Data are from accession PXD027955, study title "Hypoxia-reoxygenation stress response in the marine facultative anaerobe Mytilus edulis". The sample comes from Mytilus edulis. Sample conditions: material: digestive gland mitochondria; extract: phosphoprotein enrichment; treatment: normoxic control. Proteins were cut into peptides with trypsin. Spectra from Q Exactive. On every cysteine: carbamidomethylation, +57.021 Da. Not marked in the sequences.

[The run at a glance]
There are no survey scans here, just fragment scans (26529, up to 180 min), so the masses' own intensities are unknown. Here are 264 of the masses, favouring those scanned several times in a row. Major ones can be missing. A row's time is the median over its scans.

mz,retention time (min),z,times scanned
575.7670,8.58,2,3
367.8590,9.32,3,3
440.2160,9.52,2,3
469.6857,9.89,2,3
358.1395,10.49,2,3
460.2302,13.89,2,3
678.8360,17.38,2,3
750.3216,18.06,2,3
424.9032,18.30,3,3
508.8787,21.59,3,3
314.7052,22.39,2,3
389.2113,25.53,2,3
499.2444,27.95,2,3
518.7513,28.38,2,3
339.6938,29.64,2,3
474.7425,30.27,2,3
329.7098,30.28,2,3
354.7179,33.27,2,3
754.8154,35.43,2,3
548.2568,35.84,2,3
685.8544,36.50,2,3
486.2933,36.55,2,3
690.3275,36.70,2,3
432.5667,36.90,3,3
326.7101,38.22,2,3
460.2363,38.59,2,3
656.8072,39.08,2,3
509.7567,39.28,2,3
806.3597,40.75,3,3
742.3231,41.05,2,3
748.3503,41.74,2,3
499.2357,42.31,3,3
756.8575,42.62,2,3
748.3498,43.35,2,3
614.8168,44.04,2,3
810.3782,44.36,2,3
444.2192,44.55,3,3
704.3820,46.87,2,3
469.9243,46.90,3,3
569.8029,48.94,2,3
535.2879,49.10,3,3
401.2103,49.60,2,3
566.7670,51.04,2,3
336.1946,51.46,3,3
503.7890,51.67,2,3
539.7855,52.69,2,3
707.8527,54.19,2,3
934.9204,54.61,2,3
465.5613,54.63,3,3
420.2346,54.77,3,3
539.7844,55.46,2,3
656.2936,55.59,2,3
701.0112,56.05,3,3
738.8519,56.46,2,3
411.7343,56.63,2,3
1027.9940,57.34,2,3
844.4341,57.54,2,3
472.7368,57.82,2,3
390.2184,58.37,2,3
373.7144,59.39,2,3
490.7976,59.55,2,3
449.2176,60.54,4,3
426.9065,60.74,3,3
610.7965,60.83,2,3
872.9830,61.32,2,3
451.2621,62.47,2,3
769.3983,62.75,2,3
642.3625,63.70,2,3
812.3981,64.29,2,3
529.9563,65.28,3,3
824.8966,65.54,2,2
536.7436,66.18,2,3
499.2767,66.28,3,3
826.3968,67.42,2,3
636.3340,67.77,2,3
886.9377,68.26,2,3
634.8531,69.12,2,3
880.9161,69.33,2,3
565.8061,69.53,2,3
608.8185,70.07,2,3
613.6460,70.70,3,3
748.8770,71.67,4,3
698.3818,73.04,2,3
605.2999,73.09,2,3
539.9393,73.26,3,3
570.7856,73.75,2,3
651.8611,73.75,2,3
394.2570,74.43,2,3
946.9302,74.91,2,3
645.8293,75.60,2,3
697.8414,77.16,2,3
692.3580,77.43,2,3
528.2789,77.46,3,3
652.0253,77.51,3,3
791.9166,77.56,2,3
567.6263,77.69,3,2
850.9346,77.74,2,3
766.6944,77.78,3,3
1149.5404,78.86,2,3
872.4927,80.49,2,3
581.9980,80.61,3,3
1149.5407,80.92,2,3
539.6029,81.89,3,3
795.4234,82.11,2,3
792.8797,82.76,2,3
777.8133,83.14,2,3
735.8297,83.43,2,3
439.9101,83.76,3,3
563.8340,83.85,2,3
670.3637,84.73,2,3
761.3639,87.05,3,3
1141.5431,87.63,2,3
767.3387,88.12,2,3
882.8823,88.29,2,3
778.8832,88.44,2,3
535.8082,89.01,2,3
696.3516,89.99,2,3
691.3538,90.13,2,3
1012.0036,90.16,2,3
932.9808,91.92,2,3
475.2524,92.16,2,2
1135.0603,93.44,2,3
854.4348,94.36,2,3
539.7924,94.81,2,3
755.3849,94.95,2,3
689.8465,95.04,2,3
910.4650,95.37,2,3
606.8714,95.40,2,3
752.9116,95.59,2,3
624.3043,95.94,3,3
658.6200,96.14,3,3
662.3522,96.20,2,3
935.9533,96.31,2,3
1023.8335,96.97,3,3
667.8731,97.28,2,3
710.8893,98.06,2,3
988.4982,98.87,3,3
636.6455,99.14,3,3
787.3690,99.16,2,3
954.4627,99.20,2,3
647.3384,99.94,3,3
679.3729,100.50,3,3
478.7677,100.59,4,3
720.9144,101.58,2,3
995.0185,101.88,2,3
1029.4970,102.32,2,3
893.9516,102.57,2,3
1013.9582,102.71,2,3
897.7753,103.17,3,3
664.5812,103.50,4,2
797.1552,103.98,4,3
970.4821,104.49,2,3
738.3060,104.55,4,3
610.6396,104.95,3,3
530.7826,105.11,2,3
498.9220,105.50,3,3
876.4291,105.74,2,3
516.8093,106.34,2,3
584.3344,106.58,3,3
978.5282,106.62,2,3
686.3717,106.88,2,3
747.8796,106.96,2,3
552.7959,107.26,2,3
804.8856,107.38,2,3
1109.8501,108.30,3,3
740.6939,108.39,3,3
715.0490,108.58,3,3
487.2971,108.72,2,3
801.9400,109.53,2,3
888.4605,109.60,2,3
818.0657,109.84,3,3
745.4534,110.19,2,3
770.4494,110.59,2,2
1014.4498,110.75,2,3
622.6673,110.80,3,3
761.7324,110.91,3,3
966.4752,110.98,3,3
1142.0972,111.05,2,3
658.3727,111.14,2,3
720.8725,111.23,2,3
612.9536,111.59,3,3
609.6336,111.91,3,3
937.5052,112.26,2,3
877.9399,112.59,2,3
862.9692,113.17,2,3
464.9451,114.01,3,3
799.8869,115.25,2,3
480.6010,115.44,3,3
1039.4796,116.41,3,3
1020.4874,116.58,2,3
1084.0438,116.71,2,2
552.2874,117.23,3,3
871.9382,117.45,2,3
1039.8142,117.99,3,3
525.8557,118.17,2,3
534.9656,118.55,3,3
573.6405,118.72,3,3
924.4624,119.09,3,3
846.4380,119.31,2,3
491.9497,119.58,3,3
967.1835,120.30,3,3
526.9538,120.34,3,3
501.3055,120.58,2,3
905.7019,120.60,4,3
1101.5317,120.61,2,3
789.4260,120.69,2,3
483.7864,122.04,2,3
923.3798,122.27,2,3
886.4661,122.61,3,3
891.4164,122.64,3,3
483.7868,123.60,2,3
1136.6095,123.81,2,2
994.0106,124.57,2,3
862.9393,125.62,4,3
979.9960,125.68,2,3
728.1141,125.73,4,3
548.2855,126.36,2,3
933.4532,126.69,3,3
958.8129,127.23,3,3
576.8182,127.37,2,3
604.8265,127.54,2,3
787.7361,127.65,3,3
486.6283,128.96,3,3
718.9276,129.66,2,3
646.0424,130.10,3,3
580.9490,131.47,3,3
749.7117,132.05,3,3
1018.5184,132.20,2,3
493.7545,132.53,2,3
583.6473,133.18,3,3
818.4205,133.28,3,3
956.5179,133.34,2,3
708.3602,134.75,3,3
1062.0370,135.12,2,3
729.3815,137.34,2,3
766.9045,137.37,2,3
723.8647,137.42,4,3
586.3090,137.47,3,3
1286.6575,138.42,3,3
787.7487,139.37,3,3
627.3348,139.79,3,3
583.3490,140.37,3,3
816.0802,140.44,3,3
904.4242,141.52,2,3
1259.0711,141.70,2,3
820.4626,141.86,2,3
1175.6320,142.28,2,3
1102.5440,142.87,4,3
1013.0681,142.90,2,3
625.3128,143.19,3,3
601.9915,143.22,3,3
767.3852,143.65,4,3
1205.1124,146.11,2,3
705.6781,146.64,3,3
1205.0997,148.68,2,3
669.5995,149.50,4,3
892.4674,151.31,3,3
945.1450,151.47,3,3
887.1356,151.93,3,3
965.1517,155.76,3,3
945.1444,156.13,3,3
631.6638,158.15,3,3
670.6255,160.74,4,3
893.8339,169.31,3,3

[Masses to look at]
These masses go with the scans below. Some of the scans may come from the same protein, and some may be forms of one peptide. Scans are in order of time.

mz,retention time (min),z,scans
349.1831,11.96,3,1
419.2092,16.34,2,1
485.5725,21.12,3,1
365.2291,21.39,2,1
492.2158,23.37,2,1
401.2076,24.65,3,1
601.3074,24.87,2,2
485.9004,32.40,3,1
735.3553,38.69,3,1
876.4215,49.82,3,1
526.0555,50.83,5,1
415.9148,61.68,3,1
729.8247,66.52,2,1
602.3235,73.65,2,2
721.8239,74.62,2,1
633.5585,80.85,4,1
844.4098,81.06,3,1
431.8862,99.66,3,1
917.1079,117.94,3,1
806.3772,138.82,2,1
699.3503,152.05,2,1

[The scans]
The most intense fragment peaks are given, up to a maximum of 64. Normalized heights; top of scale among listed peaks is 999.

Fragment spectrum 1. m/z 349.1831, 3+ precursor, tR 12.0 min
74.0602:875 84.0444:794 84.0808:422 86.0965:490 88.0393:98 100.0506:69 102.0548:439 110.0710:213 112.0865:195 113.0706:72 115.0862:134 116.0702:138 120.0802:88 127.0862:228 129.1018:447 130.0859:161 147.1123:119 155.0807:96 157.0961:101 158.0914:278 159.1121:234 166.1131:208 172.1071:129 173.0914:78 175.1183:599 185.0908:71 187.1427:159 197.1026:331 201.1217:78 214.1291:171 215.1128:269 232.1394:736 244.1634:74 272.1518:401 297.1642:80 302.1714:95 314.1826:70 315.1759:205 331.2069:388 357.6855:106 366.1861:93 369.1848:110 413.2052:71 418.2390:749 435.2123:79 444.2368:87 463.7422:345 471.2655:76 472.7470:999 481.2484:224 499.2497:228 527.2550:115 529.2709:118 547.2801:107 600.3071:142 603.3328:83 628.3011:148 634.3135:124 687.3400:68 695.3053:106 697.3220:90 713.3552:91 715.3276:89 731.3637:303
Shortlist:
* TGRPSESVGR | 99%
Peak assignments:
74.0602  a1+
84.0444  E-H2O immonium
102.0548  E immonium
112.0865  R-NH3 immonium
129.1018  int VG-CO
157.0961  int VG
158.0914  b3++
175.1183  y1+
185.0908  int PS
214.1291  y2-H2O+
215.1128  y2-NH3+
232.1394  y2+
297.1642  b3-H2O+
314.1826  y3-NH3+
315.1759  b3+
331.2069  y3+
366.1861  y7++
418.2390  y4+
444.2368  y8++
463.7422  y9-H2O++
472.7470  y9++
481.2484  b5-H2O+
529.2709  y5-H2O+
547.2801  y5+
600.3071  a6+
628.3011  b6+
634.3135  y6+
687.3400  a7+
697.3220  b7-H2O+
713.3552  y7-H2O+
715.3276  b7+
731.3637  y7+

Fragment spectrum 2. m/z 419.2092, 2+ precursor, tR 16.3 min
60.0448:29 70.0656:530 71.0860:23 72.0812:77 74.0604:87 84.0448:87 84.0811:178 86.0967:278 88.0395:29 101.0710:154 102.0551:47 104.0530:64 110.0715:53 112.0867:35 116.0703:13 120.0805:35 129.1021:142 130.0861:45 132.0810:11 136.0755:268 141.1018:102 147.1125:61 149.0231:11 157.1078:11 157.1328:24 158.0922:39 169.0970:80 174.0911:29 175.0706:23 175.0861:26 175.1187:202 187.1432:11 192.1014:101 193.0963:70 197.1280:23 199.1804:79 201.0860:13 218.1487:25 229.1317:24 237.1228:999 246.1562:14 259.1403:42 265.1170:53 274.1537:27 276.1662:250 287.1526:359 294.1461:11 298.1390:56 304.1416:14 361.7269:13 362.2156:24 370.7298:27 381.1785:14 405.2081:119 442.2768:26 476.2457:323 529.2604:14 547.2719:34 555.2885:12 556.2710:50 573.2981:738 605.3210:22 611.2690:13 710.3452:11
Shortlist:
* TYPAETR | 99%
Peak assignments:
70.0656  P immonium
74.0604  a1+
84.0448  E-H2O immonium
102.0551  E immonium
112.0867  R-NH3 immonium
136.0755  Y immonium
141.1018  int PA-CO
157.1078  y1-H2O+
158.0922  y1-NH3+
169.0970  int PA
175.1187  y1+
201.0860  int AE
237.1228  a2+
259.1403  y2-NH3+
265.1170  b2+
276.1662  y2+
287.1526  y5++
298.1390  int PAE
405.2081  y3+
476.2457  y4+
555.2885  y5-H2O+
556.2710  y5-NH3+
573.2981  y5+

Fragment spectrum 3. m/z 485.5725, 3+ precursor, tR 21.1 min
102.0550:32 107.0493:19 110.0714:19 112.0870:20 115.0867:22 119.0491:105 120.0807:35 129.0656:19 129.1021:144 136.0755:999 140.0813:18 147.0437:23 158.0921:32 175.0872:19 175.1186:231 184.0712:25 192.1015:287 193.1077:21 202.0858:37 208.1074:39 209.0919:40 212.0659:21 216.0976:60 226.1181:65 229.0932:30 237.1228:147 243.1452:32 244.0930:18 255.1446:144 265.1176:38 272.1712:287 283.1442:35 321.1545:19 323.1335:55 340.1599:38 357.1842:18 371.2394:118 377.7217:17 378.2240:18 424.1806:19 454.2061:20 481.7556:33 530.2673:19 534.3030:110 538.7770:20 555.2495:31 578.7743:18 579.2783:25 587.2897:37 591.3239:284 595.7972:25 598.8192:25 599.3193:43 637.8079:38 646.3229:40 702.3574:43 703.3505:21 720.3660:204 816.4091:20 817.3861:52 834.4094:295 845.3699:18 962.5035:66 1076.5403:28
Shortlist:
* YTNNKNEGYVPR | 99%
Peak assignments:
102.0550  E immonium
112.0870  R-NH3 immonium
136.0755  Y immonium
158.0921  y1-NH3+
175.1186  y1+
216.0976  int TN
229.0932  int NN
237.1228  a2+
243.1452  int NK
244.0930  int NE
255.1446  y2-NH3+
265.1176  b2+
272.1712  y2+
371.2394  y3+
424.1806  b7-NH3++
481.7556  y8++
530.2673  y9-NH3++
534.3030  y4+
538.7770  y9++
587.2897  y10-NH3++
591.3239  y5+
595.7972  y10++
637.8079  y11-NH3++
646.3229  y11++
702.3574  y6-H2O+
720.3660  y6+
817.3861  y7-NH3+
834.4094  y7+
962.5035  y8+
1076.5403  y9+

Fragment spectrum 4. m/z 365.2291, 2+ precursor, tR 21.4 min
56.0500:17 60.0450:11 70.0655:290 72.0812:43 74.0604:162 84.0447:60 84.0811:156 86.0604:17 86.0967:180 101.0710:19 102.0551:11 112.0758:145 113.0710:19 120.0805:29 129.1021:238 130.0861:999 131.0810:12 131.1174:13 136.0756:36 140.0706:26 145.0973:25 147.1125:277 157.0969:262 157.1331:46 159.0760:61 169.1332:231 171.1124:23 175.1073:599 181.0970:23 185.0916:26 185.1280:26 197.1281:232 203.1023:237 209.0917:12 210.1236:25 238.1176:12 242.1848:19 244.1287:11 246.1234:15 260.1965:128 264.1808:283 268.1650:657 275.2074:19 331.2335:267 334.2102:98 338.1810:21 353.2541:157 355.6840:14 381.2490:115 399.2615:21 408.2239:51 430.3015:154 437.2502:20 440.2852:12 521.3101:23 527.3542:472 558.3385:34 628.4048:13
Shortlist:
* TTPVAIK | 99%
Peak assignments:
70.0655  P immonium
72.0812  V immonium
74.0604  a1+
84.0811  K-NH3 immonium
86.0967  L/I immonium
129.1021  y1-H2O+
130.0861  y1-NH3+
147.1125  y1+
157.1331  int AI-CO
169.1332  int PV-CO
171.1124  int VA
175.1073  a2+
185.0916  b2-H2O+
185.1280  int AI
197.1281  int PV
203.1023  b2+
242.1848  y2-H2O+
260.1965  y2+
264.1808  y5++
268.1650  int PVA
331.2335  y3+
381.2490  int PVAI
430.3015  y4+
527.3542  y5+
628.4048  y6+

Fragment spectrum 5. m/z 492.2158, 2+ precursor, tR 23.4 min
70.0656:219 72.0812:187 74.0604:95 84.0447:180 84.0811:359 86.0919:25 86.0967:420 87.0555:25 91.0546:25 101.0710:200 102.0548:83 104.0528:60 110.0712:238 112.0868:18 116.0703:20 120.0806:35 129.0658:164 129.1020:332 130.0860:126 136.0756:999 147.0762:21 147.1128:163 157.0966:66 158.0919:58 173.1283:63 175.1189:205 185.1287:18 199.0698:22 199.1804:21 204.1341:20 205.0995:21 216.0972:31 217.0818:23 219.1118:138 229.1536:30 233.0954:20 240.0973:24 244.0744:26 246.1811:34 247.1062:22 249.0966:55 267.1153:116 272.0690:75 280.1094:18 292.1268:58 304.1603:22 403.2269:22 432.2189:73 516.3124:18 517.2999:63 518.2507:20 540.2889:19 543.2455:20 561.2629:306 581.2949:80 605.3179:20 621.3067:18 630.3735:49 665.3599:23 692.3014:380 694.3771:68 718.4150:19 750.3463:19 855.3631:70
Shortlist:
* GAYMEQER | 99%
Peak assignments:
84.0447  E-H2O immonium
101.0710  a2+
102.0548  E immonium
104.0528  M immonium
112.0868  R-NH3 immonium
129.0658  b2+
136.0756  Y immonium
158.0919  y1-NH3+
175.1189  y1+
292.1268  b3+
304.1603  y2+
432.2189  y3+
543.2455  y4-H2O+
561.2629  y4+
692.3014  y5+
855.3631  y6+

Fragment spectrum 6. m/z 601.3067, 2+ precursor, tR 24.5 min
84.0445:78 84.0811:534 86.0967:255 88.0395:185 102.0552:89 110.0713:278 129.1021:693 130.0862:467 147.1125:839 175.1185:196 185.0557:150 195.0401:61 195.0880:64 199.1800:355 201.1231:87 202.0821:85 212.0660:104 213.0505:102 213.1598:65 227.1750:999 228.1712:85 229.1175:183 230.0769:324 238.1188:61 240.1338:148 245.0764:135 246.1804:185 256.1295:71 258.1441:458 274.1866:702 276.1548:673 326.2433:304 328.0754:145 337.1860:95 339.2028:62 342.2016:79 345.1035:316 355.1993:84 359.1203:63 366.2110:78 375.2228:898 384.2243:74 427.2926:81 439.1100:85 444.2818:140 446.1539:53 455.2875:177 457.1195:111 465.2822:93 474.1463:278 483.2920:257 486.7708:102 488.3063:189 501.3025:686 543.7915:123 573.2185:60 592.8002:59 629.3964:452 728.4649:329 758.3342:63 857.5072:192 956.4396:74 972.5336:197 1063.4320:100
Shortlist:
* DNDEVKGPTVK | 99%
Peak assignments:
84.0445  E-H2O immonium
84.0811  K-NH3 immonium
88.0395  a1+
102.0552  E immonium
129.1021  y1-H2O+
130.0862  y1-NH3+
147.1125  y1+
202.0821  a2+
212.0660  b2-H2O+
213.0505  b2-NH3+
228.1712  y2-H2O+
230.0769  b2+
238.1188  int GPT-H2O
246.1804  y2+
256.1295  int GPT
328.0754  b3-NH3+
345.1035  b3+
355.1993  int GPTV
359.1203  int NDE
384.2243  int KGPT
444.2818  y4+
446.1539  a4+
457.1195  b4-NH3+
474.1463  b4+
483.2920  y5-H2O+
486.7708  y9++
501.3025  y5+
543.7915  y10++
573.2185  b5+
629.3964  y6+
728.4649  y7+
758.3342  b7+
857.5072  y8+
972.5336  y9+

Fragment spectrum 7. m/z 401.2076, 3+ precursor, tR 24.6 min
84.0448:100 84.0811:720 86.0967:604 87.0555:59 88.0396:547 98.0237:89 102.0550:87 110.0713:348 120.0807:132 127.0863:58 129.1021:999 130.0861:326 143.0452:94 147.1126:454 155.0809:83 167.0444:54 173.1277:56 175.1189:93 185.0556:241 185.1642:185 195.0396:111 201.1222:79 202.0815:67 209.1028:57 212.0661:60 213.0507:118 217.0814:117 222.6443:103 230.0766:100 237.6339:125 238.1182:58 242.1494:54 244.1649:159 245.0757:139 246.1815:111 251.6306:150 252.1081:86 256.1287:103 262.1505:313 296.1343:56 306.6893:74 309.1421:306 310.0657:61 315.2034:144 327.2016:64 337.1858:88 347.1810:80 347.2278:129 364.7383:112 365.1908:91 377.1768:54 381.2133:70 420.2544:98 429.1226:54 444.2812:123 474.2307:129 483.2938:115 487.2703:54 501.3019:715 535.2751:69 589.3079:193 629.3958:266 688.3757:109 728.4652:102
Same neutral mass as scan 6, in a different charge state and at about the same time. Shared peaks include scan 6's b2+, y1+, y2+, y4+, y5+, y6+ and y7+.
Shortlist:
* DNDEVKGPTVK | 99%
Peak assignments:
84.0448  E-H2O immonium
84.0811  K-NH3 immonium
87.0555  N immonium
88.0396  a1+
102.0550  E immonium
129.1021  y1-H2O+
130.0861  y1-NH3+
147.1126  y1+
202.0815  a2+
212.0661  b2-H2O+
213.0507  b2-NH3+
222.6443  y4++
230.0766  b2+
238.1182  int GPT-H2O
242.1494  y5-H2O++
246.1815  y2+
256.1287  int GPT
306.6893  y6-NH3++
315.2034  y6++
347.2278  y3+
364.7383  y7++
420.2544  y8-H2O++
444.2812  y4+
483.2938  y5-H2O+
501.3019  y5+
535.2751  y10-NH3++
629.3958  y6+
728.4652  y7+

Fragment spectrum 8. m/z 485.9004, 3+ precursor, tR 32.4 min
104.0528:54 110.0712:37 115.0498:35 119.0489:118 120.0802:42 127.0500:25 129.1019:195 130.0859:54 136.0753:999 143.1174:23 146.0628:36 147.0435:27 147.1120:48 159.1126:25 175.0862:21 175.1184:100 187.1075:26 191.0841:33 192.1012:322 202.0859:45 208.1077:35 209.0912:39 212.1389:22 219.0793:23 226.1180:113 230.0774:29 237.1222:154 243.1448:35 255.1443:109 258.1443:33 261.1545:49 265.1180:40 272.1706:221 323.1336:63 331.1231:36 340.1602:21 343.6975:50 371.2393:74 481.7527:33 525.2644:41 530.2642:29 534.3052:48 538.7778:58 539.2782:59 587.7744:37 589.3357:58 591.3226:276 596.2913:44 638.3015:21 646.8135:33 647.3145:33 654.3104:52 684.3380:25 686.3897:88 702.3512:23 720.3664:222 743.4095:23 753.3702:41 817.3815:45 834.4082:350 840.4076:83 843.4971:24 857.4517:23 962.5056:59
Compared with scan 3, this peptide measures about 0.98 Da heavier. Shared peaks include that scan's y3+, y4+, y5+, y6+, y7+, y8+, y8++ and y9++. Shifted by that mass, divided by the ion's charge: scan 3's y10++ to 596.2913, y11++ to 646.8135.
Shortlist:
* YTN(+0.98)NKNEGYVPR | 80%
* YTNN(+0.98)KNEGYVPR | 15%
The fragments leave the site open.
Peak assignments, assuming the first:
136.0753  Y immonium
175.1184  y1+
230.0774  int N(+0.98)N
237.1222  a2+
243.1448  int NK
255.1443  y2-NH3+
265.1180  b2+
272.1706  y2+
331.1231  int TN(+0.98)N
371.2393  y3+
481.7527  y8++
530.2642  y9-NH3++
534.3052  y4+
538.7778  y9++
539.2782  y9++ isotope
587.7744  y10-NH3++
591.3226  y5+
596.2913  y10++
638.3015  y11-NH3++
646.8135  y11++
647.3145  y11++ isotope
702.3512  y6-H2O+
720.3664  y6+
817.3815  y7-NH3+
834.4082  y7+
962.5056  y8+

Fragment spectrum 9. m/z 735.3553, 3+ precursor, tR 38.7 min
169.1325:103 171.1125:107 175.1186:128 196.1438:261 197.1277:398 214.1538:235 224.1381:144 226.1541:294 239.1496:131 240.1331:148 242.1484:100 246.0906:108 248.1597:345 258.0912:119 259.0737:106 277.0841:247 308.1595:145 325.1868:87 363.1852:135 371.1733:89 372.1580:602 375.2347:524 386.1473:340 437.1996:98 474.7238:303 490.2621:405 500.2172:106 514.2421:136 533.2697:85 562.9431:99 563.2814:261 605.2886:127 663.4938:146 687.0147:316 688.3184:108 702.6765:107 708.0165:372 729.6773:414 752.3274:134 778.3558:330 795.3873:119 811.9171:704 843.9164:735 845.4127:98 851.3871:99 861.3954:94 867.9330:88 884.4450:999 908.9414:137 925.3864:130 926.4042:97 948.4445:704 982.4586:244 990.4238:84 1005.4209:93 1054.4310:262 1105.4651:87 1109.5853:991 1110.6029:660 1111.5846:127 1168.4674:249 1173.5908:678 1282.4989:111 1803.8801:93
Shortlist:
* QLM(+15.99)EPCQKPKPVM(+15.99)DDLSR | 99%
Peak assignments:
175.1186  y1+
214.1538  a2+
224.1381  b2-H2O+
242.1484  b2+
325.1868  b3-CH4SO+
371.1733  b3-H2O+
372.1580  b3-NH3+
375.2347  y3+
386.1473  int PCQ
474.7238  y8++
490.2621  y4+
500.2172  b4-H2O+
514.2421  int PCQK
605.2886  y5+
729.6773  p-NH3+++
752.3274  y6+
795.3873  y13++
811.9171  y14-CH4SO++
843.9164  y14++
851.3871  y7+
884.4450  y8-CH4SO+
948.4445  y8+
1109.5853  y10-CH4SO+
1173.5908  y10+

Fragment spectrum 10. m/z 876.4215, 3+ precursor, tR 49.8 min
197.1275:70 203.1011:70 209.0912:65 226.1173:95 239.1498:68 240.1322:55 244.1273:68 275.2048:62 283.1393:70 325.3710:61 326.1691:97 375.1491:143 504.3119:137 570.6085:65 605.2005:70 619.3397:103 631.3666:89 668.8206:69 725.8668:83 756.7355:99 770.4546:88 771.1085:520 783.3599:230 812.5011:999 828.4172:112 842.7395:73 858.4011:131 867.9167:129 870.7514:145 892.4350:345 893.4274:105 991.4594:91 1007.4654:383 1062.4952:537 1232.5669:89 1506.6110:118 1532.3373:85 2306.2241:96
Shortlist:
* TTGDKPVEFSDLSNKN(+0.98)GTDDTQKK as its M+1 isotope | 90%
Peak assignments:
203.1011  b2+
275.2048  y2+
326.1691  int PVE
375.1491  b4+
504.3119  y4+
619.3397  y5+
668.8206  y12++
828.4172  b8+
867.9167  b16++
892.4350  y8+
1007.4654  y9+
1062.4952  b10+
1232.5669  y11-NH3+

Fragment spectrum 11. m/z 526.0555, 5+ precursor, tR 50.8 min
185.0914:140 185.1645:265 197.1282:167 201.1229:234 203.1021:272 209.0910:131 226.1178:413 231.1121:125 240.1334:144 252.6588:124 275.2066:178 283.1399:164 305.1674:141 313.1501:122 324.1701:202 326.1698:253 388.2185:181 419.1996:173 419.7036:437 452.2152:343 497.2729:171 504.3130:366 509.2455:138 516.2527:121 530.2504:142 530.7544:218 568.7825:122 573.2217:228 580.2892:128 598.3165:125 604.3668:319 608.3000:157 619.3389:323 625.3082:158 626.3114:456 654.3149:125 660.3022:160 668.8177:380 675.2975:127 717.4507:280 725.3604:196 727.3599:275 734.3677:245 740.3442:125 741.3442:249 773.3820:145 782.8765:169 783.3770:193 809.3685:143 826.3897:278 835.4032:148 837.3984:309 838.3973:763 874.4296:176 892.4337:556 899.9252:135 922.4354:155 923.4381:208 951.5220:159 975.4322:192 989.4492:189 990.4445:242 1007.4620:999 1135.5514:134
Shortlist:
* TTGDKPVEFSDLSNKN(+0.98)GTDDTQKK | 99%
Peak assignments:
185.0914  b2-H2O+
203.1021  b2+
252.6588  y4++
275.2066  y2+
326.1698  int PVE
504.3130  y4+
619.3389  y5+
625.3082  y11++
660.3022  y12-NH3++
668.8177  y12++
675.2975  int PVEFSD
725.3604  y13++
734.3677  y6+
782.8765  y14++
783.3770  y14++ isotope
826.3897  y15++
874.4296  y8-H2O+
892.4337  y8+
899.9252  y16++
989.4492  y9-H2O+
1007.4620  y9+
1135.5514  y10+

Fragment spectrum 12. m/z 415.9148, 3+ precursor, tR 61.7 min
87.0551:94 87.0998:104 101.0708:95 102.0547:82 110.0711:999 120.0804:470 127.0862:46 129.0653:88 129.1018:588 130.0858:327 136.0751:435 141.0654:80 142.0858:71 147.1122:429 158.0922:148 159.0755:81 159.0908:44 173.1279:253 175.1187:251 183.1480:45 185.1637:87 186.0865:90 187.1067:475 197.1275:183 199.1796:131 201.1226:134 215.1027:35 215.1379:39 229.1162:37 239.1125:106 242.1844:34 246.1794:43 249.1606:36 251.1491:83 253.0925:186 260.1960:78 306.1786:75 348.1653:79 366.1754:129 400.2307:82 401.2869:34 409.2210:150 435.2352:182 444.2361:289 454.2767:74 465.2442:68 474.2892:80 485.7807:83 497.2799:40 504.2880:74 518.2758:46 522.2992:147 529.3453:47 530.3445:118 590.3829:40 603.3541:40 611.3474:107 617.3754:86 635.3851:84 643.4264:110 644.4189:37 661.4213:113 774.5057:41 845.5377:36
Shortlist:
* HTGLLLHDLVK | 99%
Peak assignments:
110.0711  H immonium
129.1018  y1-H2O+
130.0858  y1-NH3+
147.1122  y1+
239.1125  b2+
246.1794  y2+
306.1786  y5++
366.1754  int LHD
409.2210  b4+
435.2352  b8-H2O++
444.2361  b8++
465.2442  int HDLV
474.2892  y4+
504.2880  b5-H2O+
522.2992  b5+
611.3474  y5+
617.3754  b6-H2O+
635.3851  b6+

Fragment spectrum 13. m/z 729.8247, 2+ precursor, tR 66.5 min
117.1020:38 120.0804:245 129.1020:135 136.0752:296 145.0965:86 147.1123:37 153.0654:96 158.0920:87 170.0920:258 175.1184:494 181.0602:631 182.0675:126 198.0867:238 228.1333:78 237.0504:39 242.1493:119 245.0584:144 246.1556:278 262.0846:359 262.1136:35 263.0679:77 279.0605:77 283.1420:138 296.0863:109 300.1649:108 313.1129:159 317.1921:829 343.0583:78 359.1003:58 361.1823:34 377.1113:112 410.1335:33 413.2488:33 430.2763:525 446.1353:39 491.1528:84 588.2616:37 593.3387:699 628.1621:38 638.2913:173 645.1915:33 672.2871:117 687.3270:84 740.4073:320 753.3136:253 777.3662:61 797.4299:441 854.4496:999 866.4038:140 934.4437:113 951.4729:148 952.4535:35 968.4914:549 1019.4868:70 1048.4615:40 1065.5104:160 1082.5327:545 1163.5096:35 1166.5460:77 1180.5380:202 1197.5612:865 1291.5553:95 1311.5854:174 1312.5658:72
Shortlist:
* NM(+15.99)DNNGGFYIAAR | 99%
Peak assignments:
120.0804  F immonium
136.0752  Y immonium
158.0920  y1-NH3+
175.1184  y1+
198.0867  b2-CH4SO+
245.0584  b2-NH3+
246.1556  y2+
262.0846  b2+
263.0679  int M(+15.99)D
300.1649  y3-NH3+
313.1129  b3-CH4SO+
317.1921  y3+
359.1003  b3-H2O+
377.1113  b3+
413.2488  y4-NH3+
430.2763  y4+
491.1528  b4+
593.3387  y5+
645.1915  b6-NH3+
740.4073  y6+
797.4299  y7+
854.4496  y8+
951.4729  y9-NH3+
968.4914  y9+
1065.5104  y10-NH3+
1082.5327  y10+
1180.5380  y11-NH3+
1197.5612  y11+

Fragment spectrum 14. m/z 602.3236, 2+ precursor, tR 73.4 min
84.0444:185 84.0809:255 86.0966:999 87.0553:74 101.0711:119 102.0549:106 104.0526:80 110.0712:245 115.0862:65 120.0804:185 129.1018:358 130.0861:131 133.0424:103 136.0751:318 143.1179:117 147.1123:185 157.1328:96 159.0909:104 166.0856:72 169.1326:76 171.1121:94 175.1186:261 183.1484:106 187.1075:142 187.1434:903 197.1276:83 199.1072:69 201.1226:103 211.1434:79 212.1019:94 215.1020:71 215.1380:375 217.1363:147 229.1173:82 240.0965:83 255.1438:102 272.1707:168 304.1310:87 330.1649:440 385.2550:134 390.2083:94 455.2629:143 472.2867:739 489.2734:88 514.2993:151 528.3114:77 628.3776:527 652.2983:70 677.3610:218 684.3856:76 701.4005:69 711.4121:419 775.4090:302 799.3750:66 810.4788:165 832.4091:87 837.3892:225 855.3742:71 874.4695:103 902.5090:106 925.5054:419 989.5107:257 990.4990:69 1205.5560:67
Shortlist:
* TLDVM(+15.99)GVPISR | 99%
Peak assignments:
86.0966  L/I immonium
104.0526  M immonium
175.1186  y1+
183.1484  int PI-CO
187.1075  int DV-CO
187.1434  a2+
197.1276  b2-H2O+
201.1226  int IS
211.1434  int PI
215.1020  int DV
215.1380  b2+
229.1173  int LD
304.1310  int VM(+15.99)G
330.1649  b3+
455.2629  y4-NH3+
472.2867  y4+
628.3776  y6+
711.4121  y7-CH4SO+
775.4090  y7+
810.4788  y8-CH4SO+
874.4695  y8+
925.5054  y9-CH4SO+
989.5107  y9+

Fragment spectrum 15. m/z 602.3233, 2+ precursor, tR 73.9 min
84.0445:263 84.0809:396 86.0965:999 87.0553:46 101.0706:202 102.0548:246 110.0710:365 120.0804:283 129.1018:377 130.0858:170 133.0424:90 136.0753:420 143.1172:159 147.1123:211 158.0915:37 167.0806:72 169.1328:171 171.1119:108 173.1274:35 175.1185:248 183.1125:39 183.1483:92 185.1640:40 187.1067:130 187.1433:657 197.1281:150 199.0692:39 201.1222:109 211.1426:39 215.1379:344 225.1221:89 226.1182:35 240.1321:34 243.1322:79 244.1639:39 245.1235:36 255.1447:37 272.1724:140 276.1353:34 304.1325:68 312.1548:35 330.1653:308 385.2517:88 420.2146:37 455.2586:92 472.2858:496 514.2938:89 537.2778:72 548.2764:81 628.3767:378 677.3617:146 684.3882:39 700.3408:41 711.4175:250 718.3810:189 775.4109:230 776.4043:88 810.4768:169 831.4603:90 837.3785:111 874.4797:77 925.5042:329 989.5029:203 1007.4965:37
The same precursor as scan 14. Recurring here: scan 14's b2+, b3+, y1+, y4+, y6+, y7+, y8+ and y9+.
Shortlist:
* TLDVM(+15.99)GVPISR | 99%
Peak assignments:
86.0965  L/I immonium
158.0915  y1-NH3+
175.1185  y1+
187.1433  a2+
197.1281  b2-H2O+
215.1379  b2+
245.1235  y2-NH3+
304.1325  int VM(+15.99)G
312.1548  b3-H2O+
330.1653  b3+
455.2586  y4-NH3+
472.2858  y4+
628.3767  y6+
711.4175  y7-CH4SO+
775.4109  y7+
810.4768  y8-CH4SO+
874.4797  y8+
925.5042  y9-CH4SO+
989.5029  y9+

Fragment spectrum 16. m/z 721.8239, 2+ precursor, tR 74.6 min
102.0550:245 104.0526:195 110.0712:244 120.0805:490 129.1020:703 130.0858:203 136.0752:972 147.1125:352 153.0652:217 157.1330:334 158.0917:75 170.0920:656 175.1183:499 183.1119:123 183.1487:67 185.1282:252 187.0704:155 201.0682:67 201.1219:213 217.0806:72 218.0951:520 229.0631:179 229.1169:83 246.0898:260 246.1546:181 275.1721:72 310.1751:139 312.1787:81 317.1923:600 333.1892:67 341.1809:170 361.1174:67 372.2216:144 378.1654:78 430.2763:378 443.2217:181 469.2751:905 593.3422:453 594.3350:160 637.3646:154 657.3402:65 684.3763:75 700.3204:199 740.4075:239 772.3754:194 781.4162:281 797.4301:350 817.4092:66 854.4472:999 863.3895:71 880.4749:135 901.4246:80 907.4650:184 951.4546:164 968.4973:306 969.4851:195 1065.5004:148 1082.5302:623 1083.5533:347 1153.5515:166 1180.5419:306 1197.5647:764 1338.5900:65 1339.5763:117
Against scan 13, the neutral mass is about 16.00 Da lighter. Shared peaks include that scan's y4+, y5+, y6+, y7+, y8+, y9+, y10+ and y11+. Moved by the same mass: that scan's b2+ to 246.0898, b3+ to 361.1174.
Shortlist:
* NMDNNGGFYIAAR | 99%
Peak assignments:
104.0526  M immonium
120.0805  F immonium
136.0752  Y immonium
157.1330  int IA-CO
158.0917  y1-NH3+
175.1183  y1+
185.1282  int IA
218.0951  a2+
229.0631  b2-NH3+
246.0898  b2+
246.1546  y2+
317.1923  y3+
361.1174  b3+
430.2763  y4+
593.3422  y5+
740.4075  y6+
797.4301  y7+
854.4472  y8+
968.4973  y9+
1065.5004  y10-NH3+
1082.5302  y10+
1180.5419  y11-NH3+
1197.5647  y11+

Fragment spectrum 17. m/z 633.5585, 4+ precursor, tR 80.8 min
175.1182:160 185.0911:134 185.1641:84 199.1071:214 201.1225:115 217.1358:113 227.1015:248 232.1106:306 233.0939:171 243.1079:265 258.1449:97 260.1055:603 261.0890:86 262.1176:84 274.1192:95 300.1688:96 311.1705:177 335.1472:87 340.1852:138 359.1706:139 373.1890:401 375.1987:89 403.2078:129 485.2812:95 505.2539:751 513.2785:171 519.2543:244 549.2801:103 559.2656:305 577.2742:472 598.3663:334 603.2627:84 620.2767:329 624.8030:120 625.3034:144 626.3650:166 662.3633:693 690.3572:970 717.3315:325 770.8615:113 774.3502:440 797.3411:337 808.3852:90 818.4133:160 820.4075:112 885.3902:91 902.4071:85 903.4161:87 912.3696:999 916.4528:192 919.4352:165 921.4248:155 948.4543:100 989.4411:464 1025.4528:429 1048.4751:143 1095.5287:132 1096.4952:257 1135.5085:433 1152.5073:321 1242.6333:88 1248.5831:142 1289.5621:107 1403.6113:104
Shortlist:
* RVM(+15.99)SSLPELVNHYSQGPDGLCR | 99%
Peak assignments:
175.1182  y1+
335.1472  y2+
340.1852  int LPE
359.1706  y6++
403.2078  b3+
505.2539  y4+
513.2785  b5-CH4SO+
549.2801  a5+
559.2656  b5-H2O+
577.2742  b5+
603.2627  y5-NH3+
620.2767  y5+
662.3633  a6+
690.3572  b6+
717.3315  y6+
774.3502  y7+
808.3852  y14++
885.3902  y8-NH3+
902.4071  y8+
903.4161  y8+ isotope
916.4528  b8+
921.4248  y16++
989.4411  y9+
1152.5073  y10+
1242.6333  b11+
1289.5621  y11+
1403.6113  y12+

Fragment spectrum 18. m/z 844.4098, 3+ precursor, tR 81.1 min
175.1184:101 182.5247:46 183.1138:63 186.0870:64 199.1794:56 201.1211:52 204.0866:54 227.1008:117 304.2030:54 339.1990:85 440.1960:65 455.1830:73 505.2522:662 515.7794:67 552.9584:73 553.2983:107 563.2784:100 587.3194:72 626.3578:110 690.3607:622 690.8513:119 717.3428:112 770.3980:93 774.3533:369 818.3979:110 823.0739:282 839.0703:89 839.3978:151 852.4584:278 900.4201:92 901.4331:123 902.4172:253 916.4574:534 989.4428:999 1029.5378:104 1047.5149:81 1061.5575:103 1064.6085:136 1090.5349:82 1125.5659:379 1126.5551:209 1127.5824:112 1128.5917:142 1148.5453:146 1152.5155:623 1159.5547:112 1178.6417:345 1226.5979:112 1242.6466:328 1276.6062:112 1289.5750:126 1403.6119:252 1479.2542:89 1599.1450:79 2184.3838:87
Same neutral mass as scan 17, at another charge and at about the same time. Shared peaks include scan 17's y4+, y6+, y7+, y8+, y9+, y10+, y11+ and y12+.
Shortlist:
* RVM(+15.99)SSLPELVNHYSQGPDGLCR | 99%
Peak assignments:
175.1184  y1+
183.1138  int SL-H2O
186.0870  int QG
201.1211  int SL
227.1008  int PE
505.2522  y4+
553.2983  int PELVN
626.3578  b6-CH4SO+
690.3607  b6+
717.3428  y6+
770.3980  b7-NH3+
774.3533  y7+
823.0739  p-CH4SO+++
852.4584  b8-CH4SO+
902.4172  y8+
916.4574  b8+
989.4428  y9+
1029.5378  b9+
1064.6085  b10-CH4SO+
1090.5349  b20-NH3++
1128.5917  b10+
1152.5155  y10+
1242.6466  b11+
1289.5750  y11+
1403.6119  y12+

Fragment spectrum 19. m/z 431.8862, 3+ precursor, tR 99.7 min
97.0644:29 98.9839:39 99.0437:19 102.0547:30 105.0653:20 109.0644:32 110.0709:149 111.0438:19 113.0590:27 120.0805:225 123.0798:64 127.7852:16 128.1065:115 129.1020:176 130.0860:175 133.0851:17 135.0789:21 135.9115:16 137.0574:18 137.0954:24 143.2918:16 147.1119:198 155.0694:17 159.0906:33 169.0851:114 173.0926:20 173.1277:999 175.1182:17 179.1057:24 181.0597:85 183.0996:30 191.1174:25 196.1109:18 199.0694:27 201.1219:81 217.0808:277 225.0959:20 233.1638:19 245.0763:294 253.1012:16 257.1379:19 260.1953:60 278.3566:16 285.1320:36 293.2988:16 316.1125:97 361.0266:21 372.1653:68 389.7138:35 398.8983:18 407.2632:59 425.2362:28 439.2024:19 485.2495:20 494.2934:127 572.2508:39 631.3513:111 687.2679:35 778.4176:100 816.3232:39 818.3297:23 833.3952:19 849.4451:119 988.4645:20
Shortlist:
* SIDEAFHSFLK | 99%
Peak assignments:
102.0547  E immonium
110.0709  H immonium
120.0805  F immonium
129.1020  y1-H2O+
130.0860  y1-NH3+
147.1119  y1+
173.1277  a2+
201.1219  b2+
217.0808  int DE-CO
225.0959  int HS
245.0763  int DE
257.1379  int FH-CO
260.1953  y2+
285.1320  int FH
316.1125  int DEA
372.1653  int FHS
389.7138  y6++
407.2632  y3+
425.2362  y7++
485.2495  int HSFL
494.2934  y4+
631.3513  y5+
778.4176  y6+

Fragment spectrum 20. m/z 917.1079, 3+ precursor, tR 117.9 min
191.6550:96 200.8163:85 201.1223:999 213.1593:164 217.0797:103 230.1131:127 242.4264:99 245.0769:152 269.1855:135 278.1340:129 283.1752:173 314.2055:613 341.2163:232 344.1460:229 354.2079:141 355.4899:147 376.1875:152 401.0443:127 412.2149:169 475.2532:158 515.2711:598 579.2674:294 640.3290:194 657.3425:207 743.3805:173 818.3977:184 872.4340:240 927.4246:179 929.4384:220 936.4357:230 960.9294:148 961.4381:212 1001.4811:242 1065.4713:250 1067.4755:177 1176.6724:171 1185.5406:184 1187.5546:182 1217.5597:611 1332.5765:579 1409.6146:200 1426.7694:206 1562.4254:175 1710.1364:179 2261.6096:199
Shortlist:
* SLIVDEVAPGKEIDTDEELDAWM(+15.99)R as its M+2 isotope | 85%
* SLIVDEVAPGKEIDTDEELDAW(+15.99)MR as its M+2 isotope | 5%
The fragments leave the site open.
Peak assignments, assuming the first:
201.1223  b2+
283.1752  int PGK
314.2055  b3+
344.1460  int VDE
412.2149  int PGKE
515.2711  y4-CH4SO+
579.2674  y4+
640.3290  int PGKEID
657.3425  b6+
743.3805  y6-CH4SO+
960.9294  y16++
961.4381  y16++ isotope
1065.4713  y8+
1217.5597  y21++

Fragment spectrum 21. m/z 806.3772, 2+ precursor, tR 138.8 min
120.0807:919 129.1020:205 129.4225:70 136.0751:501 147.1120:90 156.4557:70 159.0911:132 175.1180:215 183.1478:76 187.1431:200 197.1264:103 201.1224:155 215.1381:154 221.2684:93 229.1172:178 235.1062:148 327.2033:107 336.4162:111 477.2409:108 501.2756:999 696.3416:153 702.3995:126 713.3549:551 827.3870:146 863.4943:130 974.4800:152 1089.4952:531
Shortlist:
* IDFFDFNPDPTQR | 99%
Peak assignments:
120.0807  F immonium
175.1180  y1+
201.1224  a2+
229.1172  b2+
501.2756  y4+
713.3549  y6+
1089.4952  y9+

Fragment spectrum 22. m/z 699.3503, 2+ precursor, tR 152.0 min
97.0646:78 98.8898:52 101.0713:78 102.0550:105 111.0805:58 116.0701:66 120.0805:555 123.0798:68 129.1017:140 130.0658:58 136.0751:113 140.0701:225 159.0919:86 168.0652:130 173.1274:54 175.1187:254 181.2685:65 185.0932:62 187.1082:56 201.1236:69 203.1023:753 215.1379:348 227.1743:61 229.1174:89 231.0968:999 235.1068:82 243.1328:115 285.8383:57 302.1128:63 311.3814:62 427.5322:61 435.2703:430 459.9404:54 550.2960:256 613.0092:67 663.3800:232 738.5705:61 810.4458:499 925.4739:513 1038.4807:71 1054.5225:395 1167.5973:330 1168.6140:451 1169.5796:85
Shortlist:
* TELEDFIDLFR | 99%
Peak assignments:
102.0550  E immonium
120.0805  F immonium
175.1187  y1+
201.1236  int ID-CO
203.1023  a2+
215.1379  int EL-CO
229.1174  int ID
231.0968  b2+
243.1328  int EL
435.2703  y3+
550.2960  y4+
663.3800  y5+
810.4458  y6+
925.4739  y7+
1054.5225  y8+
1167.5973  y9+

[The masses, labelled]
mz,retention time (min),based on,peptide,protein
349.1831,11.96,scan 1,TGRPSESVGR,Apolipoprotein D (A0A8S3SRF1)
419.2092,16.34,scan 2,TYPAETR,EF-hand domain-containing protein (A0A8S3UX55)
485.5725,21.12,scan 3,YTNNKNEGYVPR,Tyrosine-protein kinase (A0A8S3Q462)
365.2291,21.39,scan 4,TTPVAIK,Tyrosine-protein kinase (A0A8S3Q462)
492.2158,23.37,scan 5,GAYMEQER,Proline dehydrogenase (A0A8S3TM52)
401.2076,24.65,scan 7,DNDEVKGPTVK,Tyrosine-protein kinase (A0A8S3Q462)
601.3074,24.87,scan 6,DNDEVKGPTVK,Tyrosine-protein kinase (A0A8S3Q462)
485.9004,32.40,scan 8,YTN(+0.98)NKNEGYVPR (site uncertain),Tyrosine-protein kinase (A0A8S3Q462)
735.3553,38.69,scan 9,QLM(+15.99)EPCQKPKPVM(+15.99)DDLSR,Tyrosine-protein kinase (A0A8S3Q462)
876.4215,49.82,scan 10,TTGDKPVEFSDLSNKN(+0.98)GTDDTQKK as its M+1 isotope,Tyrosine-protein kinase (A0A8S3Q462)
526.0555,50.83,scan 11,TTGDKPVEFSDLSNKN(+0.98)GTDDTQKK,Tyrosine-protein kinase (A0A8S3Q462)
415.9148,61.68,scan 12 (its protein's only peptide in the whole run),HTGLLLHDLVK,EIF4G (A0A8S3PNE5) (rests on one peptide)
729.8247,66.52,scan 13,NM(+15.99)DNNGGFYIAAR,Tyrosine-protein kinase (A0A8S3Q462)
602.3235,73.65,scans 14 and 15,TLDVM(+15.99)GVPISR,Proline dehydrogenase (A0A8S3TM52)
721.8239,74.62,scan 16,NMDNNGGFYIAAR,Tyrosine-protein kinase (A0A8S3Q462)
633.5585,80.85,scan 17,RVM(+15.99)SSLPELVNHYSQGPDGLCR,Tyrosine-protein kinase (A0A8S3Q462)
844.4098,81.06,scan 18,RVM(+15.99)SSLPELVNHYSQGPDGLCR,Tyrosine-protein kinase (A0A8S3Q462)
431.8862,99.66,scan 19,SIDEAFHSFLK,Uncharacterized protein (A0A8S3QZ54)
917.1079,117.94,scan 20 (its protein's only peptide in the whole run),SLIVDEVAPGKEIDTDEELDAWM(+15.99)R as its M+2 isotope (site uncertain),PNKP (A0A8S3SZG6) (rests on one peptide)
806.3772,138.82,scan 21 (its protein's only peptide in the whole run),IDFFDFNPDPTQR,SLC5A6 (A0A8S3R338) (rests on one peptide)
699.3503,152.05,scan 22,TELEDFIDLFR,Uncharacterized protein (A0A8S3QZ54)

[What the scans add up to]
- Scans 3, 4, 6, 7, 8, 9, 10, 11, 13, 16, 17 and 18: 7 peptides of Tyrosine-protein kinase (MEDL_6393, A0A8S3Q462). These scans cover residues 8-31, 110-121, 177-187, 193-245 and 280-286 of its 525 residues.
- Scans 5, 14 and 15: 2 peptides of Proline dehydrogenase (MEDL_43624, A0A8S3TM52). These scans cover residues 288-298 and 448-455 of its 612 residues.
- Scans 19 and 22: 2 peptides of Uncharacterized protein (MEDL_16625, A0A8S3QZ54). These scans cover residues 489-499 and 513-523 of its 766 residues.